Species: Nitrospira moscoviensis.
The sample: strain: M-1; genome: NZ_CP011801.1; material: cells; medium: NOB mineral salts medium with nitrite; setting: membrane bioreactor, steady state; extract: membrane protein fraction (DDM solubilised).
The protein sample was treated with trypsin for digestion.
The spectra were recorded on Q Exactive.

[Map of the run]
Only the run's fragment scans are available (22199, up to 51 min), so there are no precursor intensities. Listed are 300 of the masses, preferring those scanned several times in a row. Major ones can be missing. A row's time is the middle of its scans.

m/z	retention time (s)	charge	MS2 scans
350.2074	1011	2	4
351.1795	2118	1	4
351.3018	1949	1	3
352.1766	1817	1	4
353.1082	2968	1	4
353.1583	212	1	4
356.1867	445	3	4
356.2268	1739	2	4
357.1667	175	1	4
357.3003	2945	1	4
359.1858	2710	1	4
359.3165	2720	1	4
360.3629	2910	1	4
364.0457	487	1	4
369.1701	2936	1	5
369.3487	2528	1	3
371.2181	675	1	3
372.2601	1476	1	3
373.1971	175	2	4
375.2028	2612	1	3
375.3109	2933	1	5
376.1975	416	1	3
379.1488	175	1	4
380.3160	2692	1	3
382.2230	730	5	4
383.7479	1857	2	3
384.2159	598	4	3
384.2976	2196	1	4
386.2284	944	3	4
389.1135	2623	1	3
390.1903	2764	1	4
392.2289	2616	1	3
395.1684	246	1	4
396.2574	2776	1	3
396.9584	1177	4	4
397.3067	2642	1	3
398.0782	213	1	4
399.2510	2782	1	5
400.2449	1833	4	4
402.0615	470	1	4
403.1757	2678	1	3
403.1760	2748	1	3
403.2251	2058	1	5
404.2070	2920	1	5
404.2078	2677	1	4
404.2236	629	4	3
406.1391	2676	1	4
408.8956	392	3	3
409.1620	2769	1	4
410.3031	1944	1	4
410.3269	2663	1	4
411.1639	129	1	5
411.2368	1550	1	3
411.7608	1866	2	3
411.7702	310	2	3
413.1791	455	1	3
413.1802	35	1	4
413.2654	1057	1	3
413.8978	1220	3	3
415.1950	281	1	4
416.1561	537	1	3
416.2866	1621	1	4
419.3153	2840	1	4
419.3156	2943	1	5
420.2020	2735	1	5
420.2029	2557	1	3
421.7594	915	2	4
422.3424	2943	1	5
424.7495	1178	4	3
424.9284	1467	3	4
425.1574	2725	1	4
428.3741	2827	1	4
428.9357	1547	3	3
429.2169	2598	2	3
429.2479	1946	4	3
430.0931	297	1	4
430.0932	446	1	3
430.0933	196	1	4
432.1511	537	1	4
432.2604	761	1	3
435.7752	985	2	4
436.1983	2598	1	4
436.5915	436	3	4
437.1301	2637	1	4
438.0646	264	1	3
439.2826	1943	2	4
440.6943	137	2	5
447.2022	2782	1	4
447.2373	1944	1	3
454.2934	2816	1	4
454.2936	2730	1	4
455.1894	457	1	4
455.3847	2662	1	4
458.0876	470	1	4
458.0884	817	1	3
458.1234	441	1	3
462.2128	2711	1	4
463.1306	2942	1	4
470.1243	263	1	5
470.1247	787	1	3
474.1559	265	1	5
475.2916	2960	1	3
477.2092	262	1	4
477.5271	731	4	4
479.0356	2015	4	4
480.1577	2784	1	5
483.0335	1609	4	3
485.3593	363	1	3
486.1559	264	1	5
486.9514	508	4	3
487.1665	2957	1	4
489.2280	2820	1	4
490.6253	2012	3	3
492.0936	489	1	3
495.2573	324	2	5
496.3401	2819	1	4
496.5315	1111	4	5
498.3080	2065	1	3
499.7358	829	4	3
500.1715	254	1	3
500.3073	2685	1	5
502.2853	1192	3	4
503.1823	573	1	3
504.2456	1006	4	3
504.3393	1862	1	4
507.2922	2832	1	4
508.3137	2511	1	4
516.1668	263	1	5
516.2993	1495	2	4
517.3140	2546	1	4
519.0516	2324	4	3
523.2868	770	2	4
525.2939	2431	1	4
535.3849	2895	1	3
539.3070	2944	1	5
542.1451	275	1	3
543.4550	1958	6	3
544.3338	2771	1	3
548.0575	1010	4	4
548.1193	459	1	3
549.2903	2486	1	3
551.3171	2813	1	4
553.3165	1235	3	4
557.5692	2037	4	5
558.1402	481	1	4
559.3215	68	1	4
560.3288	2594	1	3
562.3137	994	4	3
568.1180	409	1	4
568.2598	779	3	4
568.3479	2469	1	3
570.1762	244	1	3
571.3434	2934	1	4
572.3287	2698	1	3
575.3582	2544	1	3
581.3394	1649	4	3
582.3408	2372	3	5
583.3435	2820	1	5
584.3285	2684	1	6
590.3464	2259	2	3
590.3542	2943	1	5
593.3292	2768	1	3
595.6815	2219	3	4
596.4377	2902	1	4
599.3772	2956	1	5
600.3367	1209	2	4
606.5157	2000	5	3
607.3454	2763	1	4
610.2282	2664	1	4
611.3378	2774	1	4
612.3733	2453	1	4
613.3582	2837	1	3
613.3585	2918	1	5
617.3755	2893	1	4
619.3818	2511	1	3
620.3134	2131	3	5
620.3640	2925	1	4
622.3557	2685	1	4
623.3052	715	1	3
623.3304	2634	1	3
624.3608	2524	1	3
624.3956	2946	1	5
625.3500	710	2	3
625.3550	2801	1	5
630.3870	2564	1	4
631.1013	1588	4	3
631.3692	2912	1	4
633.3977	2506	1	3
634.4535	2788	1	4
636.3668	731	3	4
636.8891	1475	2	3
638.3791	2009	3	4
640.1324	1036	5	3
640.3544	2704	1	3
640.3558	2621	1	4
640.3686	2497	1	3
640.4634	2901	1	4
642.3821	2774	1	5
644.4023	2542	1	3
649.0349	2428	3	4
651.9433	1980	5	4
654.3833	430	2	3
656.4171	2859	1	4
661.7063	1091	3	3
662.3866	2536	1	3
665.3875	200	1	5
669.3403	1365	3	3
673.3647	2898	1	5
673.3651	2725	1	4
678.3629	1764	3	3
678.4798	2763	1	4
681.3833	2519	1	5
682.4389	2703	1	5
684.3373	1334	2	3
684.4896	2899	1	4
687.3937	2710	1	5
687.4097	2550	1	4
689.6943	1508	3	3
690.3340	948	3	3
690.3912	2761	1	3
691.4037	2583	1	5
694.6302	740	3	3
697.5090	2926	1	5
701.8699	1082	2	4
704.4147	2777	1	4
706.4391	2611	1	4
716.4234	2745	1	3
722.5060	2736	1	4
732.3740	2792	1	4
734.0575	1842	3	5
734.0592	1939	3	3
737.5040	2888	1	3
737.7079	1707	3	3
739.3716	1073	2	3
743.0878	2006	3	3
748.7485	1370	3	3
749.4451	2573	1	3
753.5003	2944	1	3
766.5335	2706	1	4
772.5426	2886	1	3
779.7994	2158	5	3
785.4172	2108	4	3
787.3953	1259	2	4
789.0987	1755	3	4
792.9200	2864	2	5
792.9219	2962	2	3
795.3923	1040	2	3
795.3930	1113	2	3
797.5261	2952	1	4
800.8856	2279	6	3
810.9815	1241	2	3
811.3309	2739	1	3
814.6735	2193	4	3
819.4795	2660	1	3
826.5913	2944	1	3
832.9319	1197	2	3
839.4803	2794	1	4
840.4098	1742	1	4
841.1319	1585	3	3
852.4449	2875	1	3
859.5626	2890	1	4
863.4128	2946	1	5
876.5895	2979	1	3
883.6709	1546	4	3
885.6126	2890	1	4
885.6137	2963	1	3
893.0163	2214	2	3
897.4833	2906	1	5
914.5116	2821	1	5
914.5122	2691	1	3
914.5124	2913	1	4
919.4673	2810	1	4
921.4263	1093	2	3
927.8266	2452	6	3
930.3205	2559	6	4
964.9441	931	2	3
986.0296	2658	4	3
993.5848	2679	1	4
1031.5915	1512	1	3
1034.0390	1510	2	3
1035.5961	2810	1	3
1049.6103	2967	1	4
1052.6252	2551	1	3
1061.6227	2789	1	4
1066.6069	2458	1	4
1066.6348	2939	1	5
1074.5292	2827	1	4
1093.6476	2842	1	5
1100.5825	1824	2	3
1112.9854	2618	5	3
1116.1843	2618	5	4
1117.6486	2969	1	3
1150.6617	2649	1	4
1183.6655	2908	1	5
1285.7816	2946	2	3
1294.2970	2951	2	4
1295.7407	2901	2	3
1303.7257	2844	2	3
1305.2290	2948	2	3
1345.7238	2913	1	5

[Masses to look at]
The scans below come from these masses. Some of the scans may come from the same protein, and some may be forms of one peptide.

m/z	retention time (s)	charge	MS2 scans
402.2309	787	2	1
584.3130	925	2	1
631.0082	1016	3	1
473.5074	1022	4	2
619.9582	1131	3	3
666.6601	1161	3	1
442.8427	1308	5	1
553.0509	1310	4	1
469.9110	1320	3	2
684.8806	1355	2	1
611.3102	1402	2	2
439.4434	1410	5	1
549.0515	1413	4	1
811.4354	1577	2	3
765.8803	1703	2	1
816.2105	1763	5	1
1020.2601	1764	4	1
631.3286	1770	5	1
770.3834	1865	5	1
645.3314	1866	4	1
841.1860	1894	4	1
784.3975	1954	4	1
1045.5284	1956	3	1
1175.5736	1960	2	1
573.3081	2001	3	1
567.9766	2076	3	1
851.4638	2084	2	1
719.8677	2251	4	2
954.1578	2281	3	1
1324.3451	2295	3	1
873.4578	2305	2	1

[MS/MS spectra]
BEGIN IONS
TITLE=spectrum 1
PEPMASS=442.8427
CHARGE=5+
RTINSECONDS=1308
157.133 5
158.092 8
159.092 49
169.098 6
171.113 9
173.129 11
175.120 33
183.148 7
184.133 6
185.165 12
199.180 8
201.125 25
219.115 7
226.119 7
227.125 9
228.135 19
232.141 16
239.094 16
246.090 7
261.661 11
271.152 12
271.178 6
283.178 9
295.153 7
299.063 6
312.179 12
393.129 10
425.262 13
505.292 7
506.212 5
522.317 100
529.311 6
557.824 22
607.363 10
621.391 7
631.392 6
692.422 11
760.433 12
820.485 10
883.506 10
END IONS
Proposed peptides:
- LGGMM(+15.99)VWDLNKKQAVPLHR with an M+1 precursor: tentative, 60%
- LGGM(+15.99)MVWDLNKKQAVPLHR with an M+1 precursor: doubtful, 35%
The doubt is over which residue is modified.
Source protein: Putative Nitrite oxidoreductase, alpha subunit (NITMOv2_4538, A0A0K2GJY5)
Peak annotations (best match):
158.092,y1-NH3
159.092,imm(W)
171.113,b2
175.120,y1
228.135,b3
246.090,internal GGM
261.661,y4++
295.153,y2-NH3
312.179,y2
393.129,internal GGMM(+15.99)
425.262,y3
505.292,y4-NH3
506.212,b5
522.317,y4
621.391,y5
692.422,y6
820.485,y7

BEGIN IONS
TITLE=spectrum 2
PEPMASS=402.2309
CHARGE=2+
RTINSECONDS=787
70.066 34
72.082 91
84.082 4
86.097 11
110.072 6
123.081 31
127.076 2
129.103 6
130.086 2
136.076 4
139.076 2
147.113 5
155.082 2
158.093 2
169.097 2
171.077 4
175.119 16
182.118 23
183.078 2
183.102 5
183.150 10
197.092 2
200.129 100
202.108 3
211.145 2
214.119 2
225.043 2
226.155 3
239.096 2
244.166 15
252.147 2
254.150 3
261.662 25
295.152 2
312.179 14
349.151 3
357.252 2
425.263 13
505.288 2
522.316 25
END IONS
Proposed peptides:
- (-17.03)-QAVPLHR: confident, 99%
Source protein: Putative Nitrite oxidoreductase, alpha subunit (NITMOv2_4538, A0A0K2GJY5)
Peak annotations:
70.066,imm(P)
72.082,imm(V)
86.097,imm(L/I)
110.072,imm(H)
155.082,a2
158.093,y1-NH3
175.119,y1
183.078,b2
183.150,internal PL-CO
211.145,internal PL
254.150,a3
261.662,y4++
295.152,y2-NH3
312.179,y2
425.263,y3
505.288,y4-NH3
522.316,y4

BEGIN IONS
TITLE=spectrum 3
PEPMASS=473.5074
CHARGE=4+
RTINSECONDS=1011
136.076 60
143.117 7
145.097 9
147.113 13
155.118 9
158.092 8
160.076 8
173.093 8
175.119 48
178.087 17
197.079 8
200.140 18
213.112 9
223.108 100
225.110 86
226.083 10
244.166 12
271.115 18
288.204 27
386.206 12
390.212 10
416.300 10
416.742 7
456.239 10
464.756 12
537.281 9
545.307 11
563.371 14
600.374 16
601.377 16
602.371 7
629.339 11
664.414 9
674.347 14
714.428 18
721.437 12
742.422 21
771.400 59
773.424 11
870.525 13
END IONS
Proposed peptides:
- SYSGRIQSLKPEQIER: fairly confident, 90%
Source protein: Putative Nitrite oxidoreductase, alpha subunit (NITMOv2_4538, A0A0K2GJY5)
Peak annotations:
136.076,imm(Y)
158.092,y1-NH3
175.119,y1
223.108,a2
386.206,y6++
545.307,y4
674.347,y5
771.400,y6

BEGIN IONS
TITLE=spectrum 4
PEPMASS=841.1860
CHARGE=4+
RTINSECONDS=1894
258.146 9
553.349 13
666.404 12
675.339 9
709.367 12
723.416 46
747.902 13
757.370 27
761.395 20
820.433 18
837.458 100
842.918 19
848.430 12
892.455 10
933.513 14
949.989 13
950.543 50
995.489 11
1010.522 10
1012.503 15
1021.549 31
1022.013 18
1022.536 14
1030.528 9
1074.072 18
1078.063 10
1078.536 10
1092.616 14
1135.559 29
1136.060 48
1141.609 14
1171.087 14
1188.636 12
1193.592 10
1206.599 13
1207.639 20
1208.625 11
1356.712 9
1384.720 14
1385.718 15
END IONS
Proposed peptides:
- (-17.03)-QAVPLHREQVGWHYVNSGIDAALNGTYRVK: fairly confident, 90%
Source protein: Putative Nitrite oxidoreductase, alpha subunit (NITMOv2_4538, A0A0K2GJY5)
Peak annotations:
258.146,internal SGI
666.404,y5
723.416,y6
757.370,b20+++
761.395,b13++
820.433,y7-NH3
837.458,y7
842.918,b14++
892.455,b15++
933.513,y8-NH3
950.543,y8
1012.503,b18-H2O++
1078.063,b19++
1092.616,y10
1135.559,b20++
1136.060,b20++ isotope
1141.609,b10
1171.087,b21++
1206.599,b22++
1207.639,y11
1356.712,a12
1384.720,b12
1385.718,b12 isotope

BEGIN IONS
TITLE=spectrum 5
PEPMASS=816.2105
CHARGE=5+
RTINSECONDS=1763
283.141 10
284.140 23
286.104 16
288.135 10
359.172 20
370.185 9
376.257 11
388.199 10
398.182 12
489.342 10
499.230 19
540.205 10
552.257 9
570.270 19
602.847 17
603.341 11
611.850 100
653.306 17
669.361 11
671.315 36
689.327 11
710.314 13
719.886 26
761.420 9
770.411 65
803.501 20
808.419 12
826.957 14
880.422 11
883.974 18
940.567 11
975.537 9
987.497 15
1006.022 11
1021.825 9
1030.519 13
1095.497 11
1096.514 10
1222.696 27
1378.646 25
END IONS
Proposed peptides:
- AGTWTATPWSGAGLAVHTGEDPFNITTDPNAHGKEIKTK: tentative, 45%
- AGTWTATPWSGAGIAVHTGEDPFNITTDPNAHGKEIKTK: tentative, 45%
These differ only by I and L, which have the same mass.
Source protein: Putative Nitrite oxidoreductase, alpha subunit (NITMOv2_4538, A0A0K2GJY5)
Peak annotations (best match):
283.141,internal PNA
284.140,internal PW
288.135,internal TW
359.172,internal WTA
376.257,y3
398.182,b4-H2O
489.342,y4
499.230,b5-H2O
570.270,b6-H2O
602.847,y11-H2O++
603.341,y11-NH3++
611.850,y11++
669.361,y12++
671.315,b7-H2O
689.327,b7
719.886,y13++
770.411,y14++
803.501,y7
826.957,y15++
883.974,y16++
940.567,y8
1006.022,y18++
1222.696,y11

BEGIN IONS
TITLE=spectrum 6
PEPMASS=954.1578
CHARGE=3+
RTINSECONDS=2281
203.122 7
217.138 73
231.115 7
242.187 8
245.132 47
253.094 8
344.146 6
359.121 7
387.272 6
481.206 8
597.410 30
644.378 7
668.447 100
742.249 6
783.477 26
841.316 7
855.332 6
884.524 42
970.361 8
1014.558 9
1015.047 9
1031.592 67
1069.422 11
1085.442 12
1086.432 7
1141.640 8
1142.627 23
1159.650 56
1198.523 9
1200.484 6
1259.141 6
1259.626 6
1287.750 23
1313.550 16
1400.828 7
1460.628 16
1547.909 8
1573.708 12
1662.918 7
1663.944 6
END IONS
Proposed peptides:
- IMVDENMHDIDFLKQFTDAPILVR: confident, 99%
Source protein: Putative Nitrite oxidoreductase, alpha subunit (NITMOv2_4538, A0A0K2GJY5)
Peak annotations:
203.122,internal MV-CO
217.138,a2
231.115,internal MV
242.187,internal LK
245.132,b2
253.094,internal HD
344.146,internal VDE
359.121,internal DEN
387.272,y3
481.206,internal HDID
597.410,y5
644.378,y11++
668.447,y6
783.477,y7
884.524,y8
1014.558,y17++
1031.592,y9
1085.442,b9
1141.640,y10-H2O
1142.627,y10-NH3
1159.650,y10
1198.523,b10
1259.141,y21++
1287.750,y11
1313.550,b11
1400.828,y12
1460.628,b12
1547.909,y13
1573.708,b13
1662.918,y14

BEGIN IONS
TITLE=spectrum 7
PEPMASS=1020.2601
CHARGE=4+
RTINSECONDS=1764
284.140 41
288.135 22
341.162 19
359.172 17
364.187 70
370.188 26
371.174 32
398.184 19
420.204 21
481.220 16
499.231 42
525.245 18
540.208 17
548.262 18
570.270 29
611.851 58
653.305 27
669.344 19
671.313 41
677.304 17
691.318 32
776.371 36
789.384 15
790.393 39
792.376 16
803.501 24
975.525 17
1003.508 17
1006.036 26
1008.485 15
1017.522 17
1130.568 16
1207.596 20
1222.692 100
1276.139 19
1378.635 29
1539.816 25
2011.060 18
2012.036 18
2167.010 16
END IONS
Proposed peptides:
- AGTWTATPWSGAGLAVHTGEDPFNITTDPNAHGKEIKTK with an M+1 precursor: doubtful, 35%
Source protein: Putative Nitrite oxidoreductase, alpha subunit (NITMOv2_4538, A0A0K2GJY5), if the peptide is right
Peak annotations:
341.162,internal WTA-H2O
359.172,internal WTA
371.174,internal PWS
398.184,b4-H2O
499.231,b5-H2O
570.270,b6-H2O
611.851,y11++
671.313,b7-H2O
803.501,y7
1006.036,y18++
1222.692,y11
1539.816,y14
2011.060,y18

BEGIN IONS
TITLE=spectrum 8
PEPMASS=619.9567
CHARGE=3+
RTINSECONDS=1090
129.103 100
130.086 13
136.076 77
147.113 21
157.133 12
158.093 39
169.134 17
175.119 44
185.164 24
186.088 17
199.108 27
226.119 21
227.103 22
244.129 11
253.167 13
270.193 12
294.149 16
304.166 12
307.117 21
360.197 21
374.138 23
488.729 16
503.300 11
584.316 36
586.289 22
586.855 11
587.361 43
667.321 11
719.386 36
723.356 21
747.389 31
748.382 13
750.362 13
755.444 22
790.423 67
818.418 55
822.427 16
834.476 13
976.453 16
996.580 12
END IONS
Proposed peptides:
- LREQGYAPEM(+15.99)IEMM(+15.99)K: fairly confident, 90%
- LREQGYAPEM(+15.99)IEM(+15.99)MK: doubtful, 10%
The doubt is over which residue is modified.
Source protein: Putative Nitrite oxidoreductase, alpha subunit (NITMOv2_4538, A0A0K2GJY5)
Peak annotations (best match):
129.103,y1-H2O
130.086,y1-NH3
136.076,imm(Y)
147.113,y1
253.167,b2-NH3
270.193,b2
294.149,y2
374.138,internal PEM(+15.99)
584.316,b5
667.321,y5
719.386,a6
747.389,b6
790.423,a7
818.418,b7
976.453,y8-CH4SO

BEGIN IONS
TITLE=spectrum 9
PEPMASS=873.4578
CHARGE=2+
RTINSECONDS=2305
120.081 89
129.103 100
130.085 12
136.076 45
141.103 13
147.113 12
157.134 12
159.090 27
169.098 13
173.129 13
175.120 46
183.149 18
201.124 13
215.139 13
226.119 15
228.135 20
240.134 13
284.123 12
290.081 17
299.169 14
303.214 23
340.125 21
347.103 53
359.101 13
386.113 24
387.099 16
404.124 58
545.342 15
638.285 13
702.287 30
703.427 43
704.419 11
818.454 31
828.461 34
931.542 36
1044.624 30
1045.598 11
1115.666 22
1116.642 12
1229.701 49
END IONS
Proposed peptides:
- (+27.99)-M(+15.99)NGGINALLDTWIRK: fairly confident, 90%
Source protein: Putative Nitrite oxidoreductase, alpha subunit (NITMOv2_4538, A0A0K2GJY5)
Peak annotations:
129.103,y1-H2O
130.085,y1-NH3
147.113,y1
159.090,imm(W)
228.135,internal IN
290.081,b2
299.169,internal INA
303.214,y2
340.125,b4-CH4SO
347.103,b3
386.113,b4-H2O
387.099,b4-NH3
404.124,b4
702.287,b7
703.427,y5
818.454,y6
931.542,y7
1044.624,y8
1115.666,y9
1229.701,y10

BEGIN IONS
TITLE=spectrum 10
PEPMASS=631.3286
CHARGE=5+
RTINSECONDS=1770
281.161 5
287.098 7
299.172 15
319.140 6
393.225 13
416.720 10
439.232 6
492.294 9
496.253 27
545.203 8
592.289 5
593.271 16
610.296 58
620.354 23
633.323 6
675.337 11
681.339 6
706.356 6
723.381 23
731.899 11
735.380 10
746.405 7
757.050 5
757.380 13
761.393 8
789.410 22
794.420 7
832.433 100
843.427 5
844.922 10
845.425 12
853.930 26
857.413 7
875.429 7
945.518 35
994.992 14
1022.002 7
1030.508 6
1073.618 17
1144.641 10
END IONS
Proposed peptides:
- QAVPLHREQVGWHYVNSGIDAALNGTYR with an M+1 precursor: tentative, 50%
- QAVPLHREQVGWHYVN(+0.98)SGIDAALNGTYR: doubtful, 5%
Deamidation and a 13C precursor both add about 1 Da.
Source protein: Putative Nitrite oxidoreductase, alpha subunit (NITMOv2_4538, A0A0K2GJY5), if the peptide is right
Peak annotations (best match):
281.161,b3-H2O
299.172,b3
393.225,b7-NH3++
439.232,y3
496.253,y4
592.289,y5-H2O
593.271,y5-NH3
610.296,y5
706.356,y6-NH3
723.381,y6
761.393,b13-NH3++
794.420,y7

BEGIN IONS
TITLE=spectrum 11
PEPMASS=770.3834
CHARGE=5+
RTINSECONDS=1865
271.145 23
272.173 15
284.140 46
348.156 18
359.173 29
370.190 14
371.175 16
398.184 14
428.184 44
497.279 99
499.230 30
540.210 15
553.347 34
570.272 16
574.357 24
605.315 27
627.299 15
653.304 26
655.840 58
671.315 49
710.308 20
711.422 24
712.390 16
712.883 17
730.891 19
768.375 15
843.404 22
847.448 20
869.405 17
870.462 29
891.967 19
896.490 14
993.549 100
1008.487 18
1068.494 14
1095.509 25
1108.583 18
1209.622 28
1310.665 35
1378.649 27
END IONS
Proposed peptides:
- AGTWTATPWSGAGLAVHTGEDPFNITTDPNAHGKEIK: doubtful, 30%
- AGTWTATPWSGAGIAVHTGEDPFNITTDPNAHGKEIK: doubtful, 30%
These differ only by I and L, which have the same mass.
Source protein: Putative Nitrite oxidoreductase, alpha subunit (NITMOv2_4538, A0A0K2GJY5), if the peptide is right
Peak annotations (best match):
284.140,internal PW
359.173,internal WTA
370.190,y10+++
371.175,internal PWS
398.184,b4-H2O
497.279,y9++
499.230,b5-H2O
570.272,b6-H2O
574.357,y5
605.315,y11++
655.840,y12++
671.315,b7-H2O
711.422,y6
712.390,y13++
768.375,b8-H2O
896.490,y8
993.549,y9
1108.583,y10
1209.622,y11
1310.665,y12

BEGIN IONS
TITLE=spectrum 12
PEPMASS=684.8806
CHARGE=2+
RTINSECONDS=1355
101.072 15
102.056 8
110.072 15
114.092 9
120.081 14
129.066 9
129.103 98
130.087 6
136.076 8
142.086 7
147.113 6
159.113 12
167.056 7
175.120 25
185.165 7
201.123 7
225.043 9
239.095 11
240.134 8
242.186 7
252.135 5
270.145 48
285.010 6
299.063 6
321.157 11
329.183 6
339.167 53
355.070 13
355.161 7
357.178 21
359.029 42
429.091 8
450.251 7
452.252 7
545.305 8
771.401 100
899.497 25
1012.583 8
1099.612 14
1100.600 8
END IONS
Against scan 3, this peptide measures about 522.25 Da lighter. Recurring here: scan 3's y1, y4 and y6.
Proposed peptides:
- (+27.99)-IQSLKPEQIER: fairly confident, 90%
Source protein: Putative Nitrite oxidoreductase, alpha subunit (NITMOv2_4538, A0A0K2GJY5)
Peak annotations:
101.072,imm(Q)
102.056,imm(E)
114.092,a1
142.086,b1
175.120,y1
201.123,internal SL
242.186,internal LK
252.135,b2-H2O
270.145,b2
329.183,a3
339.167,b3-H2O
355.161,internal PEQ
357.178,b3
450.251,y7++
452.252,b4-H2O
545.305,y4
771.401,y6
899.497,y7
1012.583,y8
1099.612,y9

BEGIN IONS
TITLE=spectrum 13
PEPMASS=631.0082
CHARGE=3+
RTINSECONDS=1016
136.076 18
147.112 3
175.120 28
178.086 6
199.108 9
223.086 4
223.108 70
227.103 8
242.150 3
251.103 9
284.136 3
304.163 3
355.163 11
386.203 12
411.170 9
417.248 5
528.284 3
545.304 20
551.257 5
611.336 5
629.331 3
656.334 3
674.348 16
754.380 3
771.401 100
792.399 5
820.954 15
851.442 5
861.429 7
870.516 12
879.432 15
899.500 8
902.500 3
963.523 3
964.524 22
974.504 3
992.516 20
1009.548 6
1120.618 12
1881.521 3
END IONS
The same neutral mass as scan 3, at another charge and at about the same time. Recurring here: scan 3's y1, y4, y5, y6 and y6++.
Proposed peptides:
- SYSGRIQSLKPEQIER: confident, 99%
Source protein: Putative Nitrite oxidoreductase, alpha subunit (NITMOv2_4538, A0A0K2GJY5)
Peak annotations:
136.076,imm(Y)
175.120,y1
199.108,internal PE-CO
223.108,a2
227.103,internal PE
242.150,internal IQ
251.103,b2
304.163,y2
355.163,internal PEQ
386.203,y6++
417.248,y3
528.284,y4-NH3
545.304,y4
551.257,b5
656.334,y5-H2O
674.348,y5
754.380,y6-NH3
771.401,y6
792.399,b7
820.954,y14++
851.442,a8
861.429,b8-H2O
879.432,b8
899.500,y7
902.500,y15++
964.524,a9
974.504,b9-H2O
992.516,b9
1120.618,b10

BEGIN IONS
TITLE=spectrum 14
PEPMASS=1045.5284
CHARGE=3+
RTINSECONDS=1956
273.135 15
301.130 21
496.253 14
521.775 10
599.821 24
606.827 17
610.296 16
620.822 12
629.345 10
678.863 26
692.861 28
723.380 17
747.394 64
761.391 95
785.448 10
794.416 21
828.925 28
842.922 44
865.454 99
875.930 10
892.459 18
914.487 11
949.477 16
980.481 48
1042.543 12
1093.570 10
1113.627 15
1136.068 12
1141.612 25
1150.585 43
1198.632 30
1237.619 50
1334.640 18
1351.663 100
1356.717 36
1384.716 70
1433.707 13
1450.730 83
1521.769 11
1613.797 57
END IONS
Relative to scan 4, the neutral mass is about 227.15 Da lighter. Recurring here: scan 4's b10, b12, b13++, b14++ and b15++. Moved by the same mass: that scan's y6 to 496.253 (y4 here), y7 to 610.296 (y5 here), y8 to 723.380 (y6 here), y10 to 865.454 (y8 here), y11 to 980.481 (y9 here).
Proposed peptides:
- (-17.03)-QAVPLHREQVGWHYVNSGIDAALNGTYR: confident, 99%
Source protein: Putative Nitrite oxidoreductase, alpha subunit (NITMOv2_4538, A0A0K2GJY5)
Peak annotations:
273.135,internal HY-CO
301.130,internal HY
496.253,y4
521.775,b9++
599.821,b11++
610.296,y5
629.345,b6
692.861,b12++
723.380,y6
761.391,b13++
785.448,b7
794.416,y7
842.922,b14++
865.454,y8
875.930,y16++
892.459,b15++
914.487,b8
949.477,b16++
980.481,y9
1042.543,b9
1093.570,y10
1141.612,b10
1150.585,y11
1198.632,b11
1237.619,y12
1334.640,y13-NH3
1351.663,y13
1356.717,a12
1384.716,b12
1433.707,y14-NH3
1450.730,y14
1521.769,b13
1613.797,y15

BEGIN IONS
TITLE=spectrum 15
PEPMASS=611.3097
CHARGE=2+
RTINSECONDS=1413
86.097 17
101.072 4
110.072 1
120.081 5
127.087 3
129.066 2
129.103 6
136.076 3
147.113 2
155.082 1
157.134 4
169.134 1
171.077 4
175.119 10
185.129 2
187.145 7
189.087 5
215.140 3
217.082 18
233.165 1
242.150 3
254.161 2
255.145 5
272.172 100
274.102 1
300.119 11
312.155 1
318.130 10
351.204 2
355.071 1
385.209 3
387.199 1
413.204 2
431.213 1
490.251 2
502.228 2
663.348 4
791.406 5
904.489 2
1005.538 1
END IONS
Proposed peptides:
- TDTLQYLDPR: confident, 99%
Source protein: Putative Nitrite oxidoreductase, alpha subunit (NITMOv2_4538, A0A0K2GJY5)
Peak annotations:
86.097,imm(L/I)
101.072,imm(Q)
136.076,imm(Y)
175.119,y1
187.145,internal TL-CO
189.087,a2
215.140,internal TL
217.082,b2
242.150,internal LQ
254.161,y2-H2O
255.145,y2-NH3
272.172,y2
300.119,b3-H2O
318.130,b3
387.199,y3
413.204,b4-H2O
431.213,b4
663.348,y5
791.406,y6
904.489,y7
1005.538,y8

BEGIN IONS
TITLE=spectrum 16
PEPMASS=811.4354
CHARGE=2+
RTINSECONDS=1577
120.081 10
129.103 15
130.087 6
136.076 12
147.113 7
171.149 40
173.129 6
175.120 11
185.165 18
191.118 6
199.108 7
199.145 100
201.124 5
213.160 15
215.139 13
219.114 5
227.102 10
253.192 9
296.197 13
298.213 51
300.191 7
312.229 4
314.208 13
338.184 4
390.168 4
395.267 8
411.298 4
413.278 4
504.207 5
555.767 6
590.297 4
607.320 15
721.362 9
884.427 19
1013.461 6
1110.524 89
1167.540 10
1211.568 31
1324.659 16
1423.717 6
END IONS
Proposed peptides:
- VVVITPEYNPTAYR: confident, 99%
Source protein: Putative Nitrite oxidoreductase, alpha subunit (NITMOv2_4538, A0A0K2GJY5)
Peak annotations:
136.076,imm(Y)
171.149,a2
175.120,y1
185.165,internal VI-CO
199.108,internal TP
199.145,b2
213.160,internal VI
215.139,internal IT
227.102,internal PE
296.197,internal VIT-H2O
298.213,b3
312.229,internal VVI
314.208,internal VIT
338.184,y2
390.168,internal PEY
411.298,b4
413.278,internal VVIT
504.207,internal PEYN
555.767,y9++
590.297,y5-NH3
607.320,y5
721.362,y6
884.427,y7
1013.461,y8
1110.524,y9
1211.568,y10
1324.659,y11
1423.717,y12

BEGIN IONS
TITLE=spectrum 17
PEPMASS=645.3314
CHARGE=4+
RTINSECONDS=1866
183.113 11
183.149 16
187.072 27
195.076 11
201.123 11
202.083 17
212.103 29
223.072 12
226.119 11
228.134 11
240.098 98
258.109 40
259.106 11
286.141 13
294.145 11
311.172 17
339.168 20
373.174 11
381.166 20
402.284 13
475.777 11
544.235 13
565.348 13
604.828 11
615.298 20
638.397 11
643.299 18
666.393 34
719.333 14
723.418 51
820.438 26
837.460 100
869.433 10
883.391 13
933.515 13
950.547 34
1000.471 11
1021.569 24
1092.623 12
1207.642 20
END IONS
Proposed peptides:
- EQVGWHYVNSGIDAALNGTYRVK with an M+1 precursor: fairly confident, 90%
Source protein: Putative Nitrite oxidoreductase, alpha subunit (NITMOv2_4538, A0A0K2GJY5)
Peak annotations:
187.072,internal DA
202.083,internal NS
228.134,internal QV
240.098,b2-H2O
258.109,b2
259.106,internal NSG
286.141,internal GID
339.168,b3-H2O
373.174,internal SGID
381.166,internal GWH
402.284,y3
475.777,y8++
544.235,internal GWHY
565.348,y4
666.393,y5
719.333,b6-H2O
723.418,y6
820.438,y7-NH3
837.460,y7
933.515,y8-NH3
950.547,y8
1092.623,y10
1207.642,y11

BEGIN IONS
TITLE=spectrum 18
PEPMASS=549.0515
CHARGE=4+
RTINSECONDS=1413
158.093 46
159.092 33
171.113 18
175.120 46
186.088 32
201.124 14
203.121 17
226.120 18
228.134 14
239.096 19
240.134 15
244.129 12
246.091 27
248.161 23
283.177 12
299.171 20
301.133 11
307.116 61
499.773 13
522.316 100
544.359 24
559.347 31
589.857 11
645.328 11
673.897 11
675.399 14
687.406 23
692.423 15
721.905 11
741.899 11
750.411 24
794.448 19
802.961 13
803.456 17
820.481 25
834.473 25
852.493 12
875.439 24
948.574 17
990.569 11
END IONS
Proposed peptides:
- LGGMMVWDLNKKQAVPLHR: confident, 99%
Source protein: Putative Nitrite oxidoreductase, alpha subunit (NITMOv2_4538, A0A0K2GJY5)
Peak annotations:
158.093,y1-NH3
159.092,imm(W)
171.113,b2
175.120,y1
228.134,b3
246.091,internal GGM
299.171,internal QAV
522.316,y4
675.399,y6-NH3
692.423,y6
794.448,y13-NH3++
802.961,y13++
803.456,y7-NH3
820.481,y7
852.493,y14++
948.574,y8

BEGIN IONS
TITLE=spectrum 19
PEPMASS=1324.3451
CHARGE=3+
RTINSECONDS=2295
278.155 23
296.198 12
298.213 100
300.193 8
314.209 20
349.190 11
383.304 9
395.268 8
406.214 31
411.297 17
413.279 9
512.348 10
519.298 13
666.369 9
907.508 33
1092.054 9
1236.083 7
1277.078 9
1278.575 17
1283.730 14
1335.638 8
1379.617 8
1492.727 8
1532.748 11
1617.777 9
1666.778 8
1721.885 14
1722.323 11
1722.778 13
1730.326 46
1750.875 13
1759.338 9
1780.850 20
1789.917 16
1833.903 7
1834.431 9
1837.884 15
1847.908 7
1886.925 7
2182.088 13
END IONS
Relative to scan 16, this peptide measures about 2349.16 Da heavier. Recurring here: that scan's b3 and b4. Shifted by that mass, divided by the ion's charge: that scan's y9++ to 1730.326 (y30++ here).
Proposed peptides:
- VVVITPEYNPTAYRADYWMPLRPESDGALFLGAMK: fairly confident, 90%
Source protein: Putative Nitrite oxidoreductase, alpha subunit (NITMOv2_4538, A0A0K2GJY5)
Peak annotations:
278.155,y2
296.198,internal VIT-H2O
298.213,b3
314.209,internal VIT
349.190,y3
383.304,a4
406.214,y4
411.297,b4
413.279,internal VVIT
512.348,b5
519.298,y5
666.369,y6
907.508,y9
1532.748,b26++
1730.326,y30++
1780.850,y31++
1789.917,b16
1886.925,y33++
2182.088,y19

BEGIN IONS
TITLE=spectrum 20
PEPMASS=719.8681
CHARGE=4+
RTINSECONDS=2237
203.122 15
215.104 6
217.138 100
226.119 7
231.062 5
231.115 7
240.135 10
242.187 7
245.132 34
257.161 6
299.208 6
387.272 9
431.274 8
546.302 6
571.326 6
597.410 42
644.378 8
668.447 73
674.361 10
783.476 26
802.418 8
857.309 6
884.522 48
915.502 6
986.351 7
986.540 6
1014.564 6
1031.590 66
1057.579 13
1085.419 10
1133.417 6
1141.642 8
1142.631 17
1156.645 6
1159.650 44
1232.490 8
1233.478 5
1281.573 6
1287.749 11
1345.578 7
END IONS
Relative to scan 6, this peptide measures about 15.99 Da heavier. Recurring here: that scan's y5, y6, y7, y8, y9, y10, y11 and y11++.
Proposed peptides:
- IMVDENM(+15.99)HDIDFLKQFTDAPILVR: fairly confident, 90%
Source protein: Putative Nitrite oxidoreductase, alpha subunit (NITMOv2_4538, A0A0K2GJY5)
Peak annotations:
203.122,internal MV-CO
215.104,internal VD
217.138,a2
231.115,internal MV
242.187,internal LK
245.132,b2
257.161,y2-NH3
299.208,y5++
387.272,y3
571.326,y10-H2O++
597.410,y5
644.378,y11++
668.447,y6
783.476,y7
884.522,y8
1031.590,y9
1141.642,y10-H2O
1142.631,y10-NH3
1159.650,y10
1287.749,y11

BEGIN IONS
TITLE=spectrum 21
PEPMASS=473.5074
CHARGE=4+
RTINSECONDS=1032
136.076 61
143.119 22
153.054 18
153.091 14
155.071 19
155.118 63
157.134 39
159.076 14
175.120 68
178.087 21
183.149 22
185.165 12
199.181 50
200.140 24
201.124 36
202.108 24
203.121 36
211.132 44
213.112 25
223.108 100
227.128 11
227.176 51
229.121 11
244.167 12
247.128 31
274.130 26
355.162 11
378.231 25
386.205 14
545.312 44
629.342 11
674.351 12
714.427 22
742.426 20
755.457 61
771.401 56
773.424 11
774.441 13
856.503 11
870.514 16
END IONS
The same precursor as scan 3 and at about the same time. Shared peaks include scan 3's y1, y4, y5, y6 and y6++.
Proposed peptides:
- SYSGRIQSLKPEQIER: fairly confident, 90%
Source protein: Putative Nitrite oxidoreductase, alpha subunit (NITMOv2_4538, A0A0K2GJY5)
Peak annotations:
136.076,imm(Y)
175.120,y1
223.108,a2
355.162,internal PEQ
386.205,y6++
545.312,y4
674.351,y5
771.401,y6

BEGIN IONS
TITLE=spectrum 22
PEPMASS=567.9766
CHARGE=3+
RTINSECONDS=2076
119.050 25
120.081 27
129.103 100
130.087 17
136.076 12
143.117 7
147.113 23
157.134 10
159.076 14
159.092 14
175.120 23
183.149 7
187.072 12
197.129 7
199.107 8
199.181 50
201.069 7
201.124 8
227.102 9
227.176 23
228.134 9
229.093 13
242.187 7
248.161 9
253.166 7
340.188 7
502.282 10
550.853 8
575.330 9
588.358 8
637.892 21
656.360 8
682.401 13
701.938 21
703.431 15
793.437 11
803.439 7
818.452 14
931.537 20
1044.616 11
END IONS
Relative to scan 9, the neutral mass is about 43.99 Da lighter. Recurring here: that scan's y1, y5, y6, y7 and y8.
Proposed peptides:
- MNGGINALLDTWIRK: fairly confident, 90%
Source protein: Putative Nitrite oxidoreductase, alpha subunit (NITMOv2_4538, A0A0K2GJY5)
Peak annotations:
129.103,y1-H2O
130.087,y1-NH3
147.113,y1
159.092,imm(W)
703.431,y5
818.452,y6
931.537,y7
1044.616,y8

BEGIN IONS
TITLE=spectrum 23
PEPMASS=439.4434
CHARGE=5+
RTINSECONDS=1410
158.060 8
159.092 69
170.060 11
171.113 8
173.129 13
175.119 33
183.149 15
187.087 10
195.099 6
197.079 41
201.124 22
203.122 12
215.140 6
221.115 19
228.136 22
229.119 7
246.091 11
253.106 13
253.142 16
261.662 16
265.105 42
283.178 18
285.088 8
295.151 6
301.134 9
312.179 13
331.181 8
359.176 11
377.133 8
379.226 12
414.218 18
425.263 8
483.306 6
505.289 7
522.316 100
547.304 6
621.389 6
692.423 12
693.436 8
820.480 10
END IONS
The same neutral mass as scan 18, at another charge and at about the same time. Recurring here: scan 18's b2, b3, y1, y4, y6 and y7.
Proposed peptides:
- LGGMMVWDLNKKQAVPLHR: confident, 99%
Source protein: Putative Nitrite oxidoreductase, alpha subunit (NITMOv2_4538, A0A0K2GJY5)
Peak annotations:
159.092,imm(W)
171.113,b2
175.119,y1
201.124,internal DL-CO
228.136,b3
229.119,internal DL
246.091,internal GGM
261.662,y4++
295.151,y2-NH3
312.179,y2
331.181,a4
359.176,b4
377.133,internal GGMM
425.263,y3
505.289,y4-NH3
522.316,y4
621.389,y5
692.423,y6
820.480,y7

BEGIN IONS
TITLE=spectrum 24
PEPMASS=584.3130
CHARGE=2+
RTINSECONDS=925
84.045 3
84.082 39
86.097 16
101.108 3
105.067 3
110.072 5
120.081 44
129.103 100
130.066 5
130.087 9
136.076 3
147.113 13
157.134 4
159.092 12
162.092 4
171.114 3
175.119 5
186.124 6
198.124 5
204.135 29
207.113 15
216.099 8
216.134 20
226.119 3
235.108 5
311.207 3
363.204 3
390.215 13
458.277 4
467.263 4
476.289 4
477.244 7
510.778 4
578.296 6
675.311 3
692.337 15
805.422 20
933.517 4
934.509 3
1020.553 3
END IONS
Proposed peptides:
- FSKLNTSWGK: confident, 99%
Source protein: Putative Nitrite oxidoreductase, alpha subunit (NITMOv2_4538, A0A0K2GJY5)
Peak annotations:
84.082,imm(K-NH3)
86.097,imm(L/I)
101.108,imm(K)
120.081,imm(F)
129.103,y1-H2O
130.087,y1-NH3
147.113,y1
159.092,imm(W)
186.124,y2-H2O
198.124,internal SK-H2O
204.135,y2
207.113,a2
216.099,internal NT
216.134,internal SK
235.108,b2
363.204,b3
390.215,y3
458.277,b4-H2O
467.263,y8++
476.289,b4
477.244,y4
510.778,y9++
578.296,y5
675.311,y6-NH3
692.337,y6
805.422,y7
933.517,y8
1020.553,y9

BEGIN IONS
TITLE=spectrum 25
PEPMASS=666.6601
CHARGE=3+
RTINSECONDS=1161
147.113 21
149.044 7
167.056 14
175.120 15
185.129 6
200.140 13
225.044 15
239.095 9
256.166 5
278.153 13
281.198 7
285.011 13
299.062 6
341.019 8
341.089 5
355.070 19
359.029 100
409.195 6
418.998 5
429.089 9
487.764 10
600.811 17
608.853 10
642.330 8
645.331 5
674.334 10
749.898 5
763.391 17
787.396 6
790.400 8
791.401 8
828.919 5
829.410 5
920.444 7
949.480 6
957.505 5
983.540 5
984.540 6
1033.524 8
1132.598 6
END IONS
Proposed peptides:
- RLREQGYAPEM(+15.99)IEMMK: leaning, 75%
- RLREQGYAPEMIEM(+15.99)MK: doubtful, 10%
The doubt is over which residue is modified.
Source protein: Putative Nitrite oxidoreductase, alpha subunit (NITMOv2_4538, A0A0K2GJY5)
Peak annotations (best match):
147.113,y1
278.153,y2
409.195,y3
487.764,b8++
600.811,b10++
645.331,precursor-CH4SO+++
674.334,b11++

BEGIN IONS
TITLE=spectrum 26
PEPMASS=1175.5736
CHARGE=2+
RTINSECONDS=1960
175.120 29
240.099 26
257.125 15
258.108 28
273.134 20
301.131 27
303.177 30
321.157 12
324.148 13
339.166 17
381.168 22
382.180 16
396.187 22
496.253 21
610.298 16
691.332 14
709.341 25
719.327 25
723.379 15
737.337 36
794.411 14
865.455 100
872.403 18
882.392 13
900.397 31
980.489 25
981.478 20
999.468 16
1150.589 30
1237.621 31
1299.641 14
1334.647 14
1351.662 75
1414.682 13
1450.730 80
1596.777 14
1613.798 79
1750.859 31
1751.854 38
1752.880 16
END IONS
Compared with scan 14, the neutral mass is about 784.43 Da lighter. Recurring here: that scan's y7, y8, y9, y11, y12, y13, y14 and y15. Shifted by that mass: scan 14's b9 to 258.108 (b2 here), b13 to 737.337 (b6 here).
Proposed peptides:
- EQVGWHYVNSGIDAALNGTYR: confident, 99%
Source protein: Putative Nitrite oxidoreductase, alpha subunit (NITMOv2_4538, A0A0K2GJY5)
Peak annotations:
175.120,y1
240.099,b2-H2O
258.108,b2
273.134,internal HY-CO
301.131,internal HY
321.157,y2-NH3
324.148,internal WH
339.166,b3-H2O
381.168,internal GWH
396.187,b4-H2O
496.253,y4
610.298,y5
709.341,a6
719.327,b6-H2O
723.379,y6
737.337,b6
794.411,y7
865.455,y8
872.403,a7
882.392,b7-H2O
900.397,b7
980.489,y9
999.468,b8
1150.589,y11
1237.621,y12
1334.647,y13-NH3
1351.662,y13
1450.730,y14
1596.777,y15-NH3
1613.798,y15
1750.859,y16
1751.854,y16 isotope

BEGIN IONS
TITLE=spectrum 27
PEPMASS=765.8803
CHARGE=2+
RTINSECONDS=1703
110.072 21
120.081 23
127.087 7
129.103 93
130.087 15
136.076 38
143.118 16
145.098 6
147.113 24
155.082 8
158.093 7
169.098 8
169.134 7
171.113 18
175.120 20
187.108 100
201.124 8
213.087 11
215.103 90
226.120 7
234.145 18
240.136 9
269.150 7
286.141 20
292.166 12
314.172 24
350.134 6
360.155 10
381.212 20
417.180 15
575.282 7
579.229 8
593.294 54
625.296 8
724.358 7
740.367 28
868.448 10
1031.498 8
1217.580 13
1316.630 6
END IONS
Proposed peptides:
- DVVADYKFPDFSK: confident, 99%
Source protein: Putative Nitrite oxidoreductase, alpha subunit (NITMOv2_4538, A0A0K2GJY5)
Peak annotations:
120.081,imm(F)
129.103,y1-H2O
130.087,y1-NH3
136.076,imm(Y)
143.118,internal VA-CO
147.113,y1
171.113,internal VA
187.108,a2
213.087,internal PD
215.103,b2
234.145,y2
286.141,internal VAD
292.166,internal YK
314.172,b3
350.134,internal ADY
360.155,internal FPD
381.212,y3
575.282,y5-H2O
593.294,y5
740.367,y6
868.448,y7
1217.580,y10
1316.630,y11

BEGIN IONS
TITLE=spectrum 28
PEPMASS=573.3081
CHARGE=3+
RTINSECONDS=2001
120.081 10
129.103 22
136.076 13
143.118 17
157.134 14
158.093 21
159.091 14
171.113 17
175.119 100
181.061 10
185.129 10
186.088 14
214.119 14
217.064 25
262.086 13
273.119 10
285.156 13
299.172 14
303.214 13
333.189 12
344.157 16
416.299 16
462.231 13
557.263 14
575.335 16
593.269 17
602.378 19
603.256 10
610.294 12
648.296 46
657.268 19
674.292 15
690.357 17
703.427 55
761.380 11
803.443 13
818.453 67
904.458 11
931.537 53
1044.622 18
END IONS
Relative to scan 22, the neutral mass is about 15.99 Da heavier. The peaks in common include that scan's y5, y6, y7 and y8.
Proposed peptides:
- M(+15.99)NGGINALLDTWIRK: confident, 99%
Source protein: Putative Nitrite oxidoreductase, alpha subunit (NITMOv2_4538, A0A0K2GJY5)
Peak annotations:
129.103,y1-H2O
159.091,imm(W)
262.086,b2
285.156,internal GIN
299.172,internal INA
303.214,y2
416.299,y3
602.378,y4
603.256,b6
610.294,b7-CH4SO
657.268,b7-NH3
674.292,b7
703.427,y5
818.453,y6
931.537,y7
1044.622,y8

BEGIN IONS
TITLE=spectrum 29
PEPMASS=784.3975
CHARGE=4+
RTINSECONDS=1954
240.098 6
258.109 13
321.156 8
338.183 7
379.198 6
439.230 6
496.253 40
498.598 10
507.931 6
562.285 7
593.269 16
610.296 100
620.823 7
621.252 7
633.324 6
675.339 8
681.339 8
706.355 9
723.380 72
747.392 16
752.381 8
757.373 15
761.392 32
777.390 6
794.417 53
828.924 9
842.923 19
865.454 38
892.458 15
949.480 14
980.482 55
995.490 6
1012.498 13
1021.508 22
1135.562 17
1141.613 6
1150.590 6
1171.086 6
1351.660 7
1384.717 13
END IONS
Same neutral mass as scan 14, at another charge and at about the same time. The peaks in common include that scan's y4, y5, y6, y7, y8, y9, y11 and y13.
Proposed peptides:
- (-17.03)-QAVPLHREQVGWHYVNSGIDAALNGTYR: confident, 99%
Source protein: Putative Nitrite oxidoreductase, alpha subunit (NITMOv2_4538, A0A0K2GJY5)
Peak annotations:
240.098,internal EQ-H2O
258.109,internal EQ
321.156,y2-NH3
338.183,y2
379.198,b4
439.230,y3
496.253,y4
507.931,b13+++
562.285,b14+++
593.269,y5-NH3
610.296,y5
633.324,b16+++
681.339,b18+++
706.355,y6-NH3
723.380,y6
752.381,b13-H2O++
757.373,b20+++
761.392,b13++
777.390,y7-NH3
794.417,y7
842.923,b14++
865.454,y8
892.458,b15++
949.480,b16++
980.482,y9
1012.498,b18-H2O++
1021.508,b18++
1135.562,b20++
1141.613,b10
1150.590,y11
1171.086,b21++
1351.660,y13
1384.717,b12

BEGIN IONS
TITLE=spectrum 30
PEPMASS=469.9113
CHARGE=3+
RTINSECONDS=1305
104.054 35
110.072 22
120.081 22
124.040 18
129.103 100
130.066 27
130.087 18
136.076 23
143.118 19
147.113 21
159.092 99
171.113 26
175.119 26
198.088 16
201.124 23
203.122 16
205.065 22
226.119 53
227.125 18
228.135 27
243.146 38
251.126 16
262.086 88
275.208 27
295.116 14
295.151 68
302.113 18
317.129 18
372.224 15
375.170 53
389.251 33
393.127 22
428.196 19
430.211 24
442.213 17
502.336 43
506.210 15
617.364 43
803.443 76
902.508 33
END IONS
Proposed peptides:
- LGGM(+15.99)MVWDLNKK: tentative, 60%
- LGGMM(+15.99)VWDLNKK: doubtful, 35%
The doubt is over which residue is modified.
Source protein: Putative Nitrite oxidoreductase, alpha subunit (NITMOv2_4538, A0A0K2GJY5)
Peak annotations (best match):
104.054,imm(M)
129.103,y1-H2O
130.087,y1-NH3
143.118,a2
147.113,y1
159.092,imm(W)
171.113,b2
205.065,internal GM(+15.99)
228.135,b3
243.146,internal NK
262.086,internal GGM(+15.99)
275.208,y2
302.113,internal WD
372.224,y3-NH3
375.170,b4
389.251,y3
393.127,internal GGM(+15.99)M
442.213,b5-CH4SO
502.336,y4
506.210,b5
617.364,y5
803.443,y6
902.508,y7

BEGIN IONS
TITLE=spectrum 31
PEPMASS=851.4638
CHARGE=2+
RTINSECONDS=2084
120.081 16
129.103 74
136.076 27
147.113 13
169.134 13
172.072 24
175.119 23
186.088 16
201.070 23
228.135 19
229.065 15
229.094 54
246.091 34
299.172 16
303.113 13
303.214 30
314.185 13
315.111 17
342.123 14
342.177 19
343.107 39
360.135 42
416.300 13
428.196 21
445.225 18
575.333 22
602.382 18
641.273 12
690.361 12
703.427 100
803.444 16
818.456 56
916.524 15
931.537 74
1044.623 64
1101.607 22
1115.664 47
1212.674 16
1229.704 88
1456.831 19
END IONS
Same neutral mass as scan 22, in a different charge state and at about the same time. Recurring here: scan 22's y1, y5, y6, y7 and y8.
Proposed peptides:
- MNGGINALLDTWIRK: confident, 99%
Source protein: Putative Nitrite oxidoreductase, alpha subunit (NITMOv2_4538, A0A0K2GJY5)
Peak annotations:
129.103,y1-H2O
147.113,y1
172.072,internal NG
186.088,internal NA
228.135,internal IN
229.065,b2-NH3
229.094,internal NGG
246.091,b2
299.172,internal INA
303.113,b3
303.214,y2
342.123,b4-H2O
342.177,internal NGGI
343.107,b4-NH3
360.135,b4
416.300,y3
602.382,y4
641.273,b7-NH3
703.427,y5
818.456,y6
931.537,y7
1044.623,y8
1115.664,y9
1212.674,y10-NH3
1229.704,y10
1456.831,y13

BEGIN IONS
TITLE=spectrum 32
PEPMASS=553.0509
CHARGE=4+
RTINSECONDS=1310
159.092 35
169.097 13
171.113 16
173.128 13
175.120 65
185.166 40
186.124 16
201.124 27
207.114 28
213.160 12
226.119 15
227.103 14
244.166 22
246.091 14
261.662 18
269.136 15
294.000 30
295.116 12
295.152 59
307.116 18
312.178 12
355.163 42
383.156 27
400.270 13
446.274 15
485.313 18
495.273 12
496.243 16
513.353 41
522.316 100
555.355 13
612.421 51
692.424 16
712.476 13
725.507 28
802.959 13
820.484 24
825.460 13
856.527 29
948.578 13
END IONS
Proposed peptides:
- LGGMM(+15.99)VWDLNKKQAVPLHR: tentative, 50%
- LGGM(+15.99)MVWDLNKKQAVPLHR: tentative, 40%
The doubt is over which residue is modified.
Source protein: Putative Nitrite oxidoreductase, alpha subunit (NITMOv2_4538, A0A0K2GJY5)
Peak annotations (best match):
159.092,imm(W)
171.113,b2
175.120,y1
246.091,internal GGM
261.662,y4++
295.152,y2-NH3
312.178,y2
522.316,y4
692.424,y6
802.959,y13++
820.484,y7
948.578,y8

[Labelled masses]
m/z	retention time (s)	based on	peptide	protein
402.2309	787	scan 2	(-17.03)-QAVPLHR	Putative Nitrite oxidoreductase, alpha subunit (A0A0K2GJY5)
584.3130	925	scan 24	FSKLNTSWGK	Putative Nitrite oxidoreductase, alpha subunit (A0A0K2GJY5)
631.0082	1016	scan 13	SYSGRIQSLKPEQIER	Putative Nitrite oxidoreductase, alpha subunit (A0A0K2GJY5)
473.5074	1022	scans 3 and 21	SYSGRIQSLKPEQIER	Putative Nitrite oxidoreductase, alpha subunit (A0A0K2GJY5)
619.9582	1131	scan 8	LREQGYAPEM(+15.99)IEMM(+15.99)K (site uncertain)	Putative Nitrite oxidoreductase, alpha subunit (A0A0K2GJY5)
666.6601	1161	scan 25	RLREQGYAPEM(+15.99)IEMMK (site uncertain)	Putative Nitrite oxidoreductase, alpha subunit (A0A0K2GJY5)
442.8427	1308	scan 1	LGGMM(+15.99)VWDLNKKQAVPLHR with an M+1 precursor (site uncertain)	Putative Nitrite oxidoreductase, alpha subunit (A0A0K2GJY5)
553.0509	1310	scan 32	LGGMM(+15.99)VWDLNKKQAVPLHR (site uncertain)	Putative Nitrite oxidoreductase, alpha subunit (A0A0K2GJY5)
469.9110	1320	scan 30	LGGM(+15.99)MVWDLNKK (site uncertain)	Putative Nitrite oxidoreductase, alpha subunit (A0A0K2GJY5)
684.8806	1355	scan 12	(+27.99)-IQSLKPEQIER	Putative Nitrite oxidoreductase, alpha subunit (A0A0K2GJY5)
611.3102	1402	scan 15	TDTLQYLDPR	Putative Nitrite oxidoreductase, alpha subunit (A0A0K2GJY5)
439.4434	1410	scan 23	LGGMMVWDLNKKQAVPLHR	Putative Nitrite oxidoreductase, alpha subunit (A0A0K2GJY5)
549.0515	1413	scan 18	LGGMMVWDLNKKQAVPLHR	Putative Nitrite oxidoreductase, alpha subunit (A0A0K2GJY5)
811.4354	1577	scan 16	VVVITPEYNPTAYR	Putative Nitrite oxidoreductase, alpha subunit (A0A0K2GJY5)
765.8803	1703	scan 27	DVVADYKFPDFSK	Putative Nitrite oxidoreductase, alpha subunit (A0A0K2GJY5)
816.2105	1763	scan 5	AGTWTATPWSGAGLAVHTGEDPFNITTDPNAHGKEIKTK (I or L uncertain)	Putative Nitrite oxidoreductase, alpha subunit (A0A0K2GJY5)
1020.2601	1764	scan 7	AGTWTATPWSGAGLAVHTGEDPFNITTDPNAHGKEIKTK with an M+1 precursor (only a guess)	Putative Nitrite oxidoreductase, alpha subunit (A0A0K2GJY5), if the peptide is right
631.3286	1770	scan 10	QAVPLHREQVGWHYVNSGIDAALNGTYR with an M+1 precursor (uncertain)	Putative Nitrite oxidoreductase, alpha subunit (A0A0K2GJY5), if the peptide is right
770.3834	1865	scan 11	AGTWTATPWSGAGLAVHTGEDPFNITTDPNAHGKEIK (only a guess)	Putative Nitrite oxidoreductase, alpha subunit (A0A0K2GJY5), if the peptide is right
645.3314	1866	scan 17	EQVGWHYVNSGIDAALNGTYRVK with an M+1 precursor	Putative Nitrite oxidoreductase, alpha subunit (A0A0K2GJY5)
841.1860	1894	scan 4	(-17.03)-QAVPLHREQVGWHYVNSGIDAALNGTYRVK	Putative Nitrite oxidoreductase, alpha subunit (A0A0K2GJY5)
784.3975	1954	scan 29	(-17.03)-QAVPLHREQVGWHYVNSGIDAALNGTYR	Putative Nitrite oxidoreductase, alpha subunit (A0A0K2GJY5)
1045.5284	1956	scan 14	(-17.03)-QAVPLHREQVGWHYVNSGIDAALNGTYR	Putative Nitrite oxidoreductase, alpha subunit (A0A0K2GJY5)
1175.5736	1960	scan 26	EQVGWHYVNSGIDAALNGTYR	Putative Nitrite oxidoreductase, alpha subunit (A0A0K2GJY5)
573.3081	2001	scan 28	M(+15.99)NGGINALLDTWIRK	Putative Nitrite oxidoreductase, alpha subunit (A0A0K2GJY5)
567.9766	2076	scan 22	MNGGINALLDTWIRK	Putative Nitrite oxidoreductase, alpha subunit (A0A0K2GJY5)
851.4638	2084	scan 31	MNGGINALLDTWIRK	Putative Nitrite oxidoreductase, alpha subunit (A0A0K2GJY5)
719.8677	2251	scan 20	IMVDENM(+15.99)HDIDFLKQFTDAPILVR	Putative Nitrite oxidoreductase, alpha subunit (A0A0K2GJY5)
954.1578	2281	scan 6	IMVDENMHDIDFLKQFTDAPILVR	Putative Nitrite oxidoreductase, alpha subunit (A0A0K2GJY5)
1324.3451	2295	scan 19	VVVITPEYNPTAYRADYWMPLRPESDGALFLGAMK	Putative Nitrite oxidoreductase, alpha subunit (A0A0K2GJY5)
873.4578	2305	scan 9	(+27.99)-M(+15.99)NGGINALLDTWIRK	Putative Nitrite oxidoreductase, alpha subunit (A0A0K2GJY5)

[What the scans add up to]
- Scans 1, 2, 3, 4, 5, 6, 8, 9, 12, 13, 14, 15, 16, 17, 18, 19, 20, 21, 22, 23, 24, 25, 26, 27, 28, 29, 30, 31 and 32: 19 peptides of Putative Nitrite oxidoreductase, alpha subunit (NITMOv2_4538, A0A0K2GJY5). These scans cover residues 200-215, 242-256, 299-308, 331-470 and 569-607 of its 1145 residues. Scans 7, 10 and 11 may belong here too.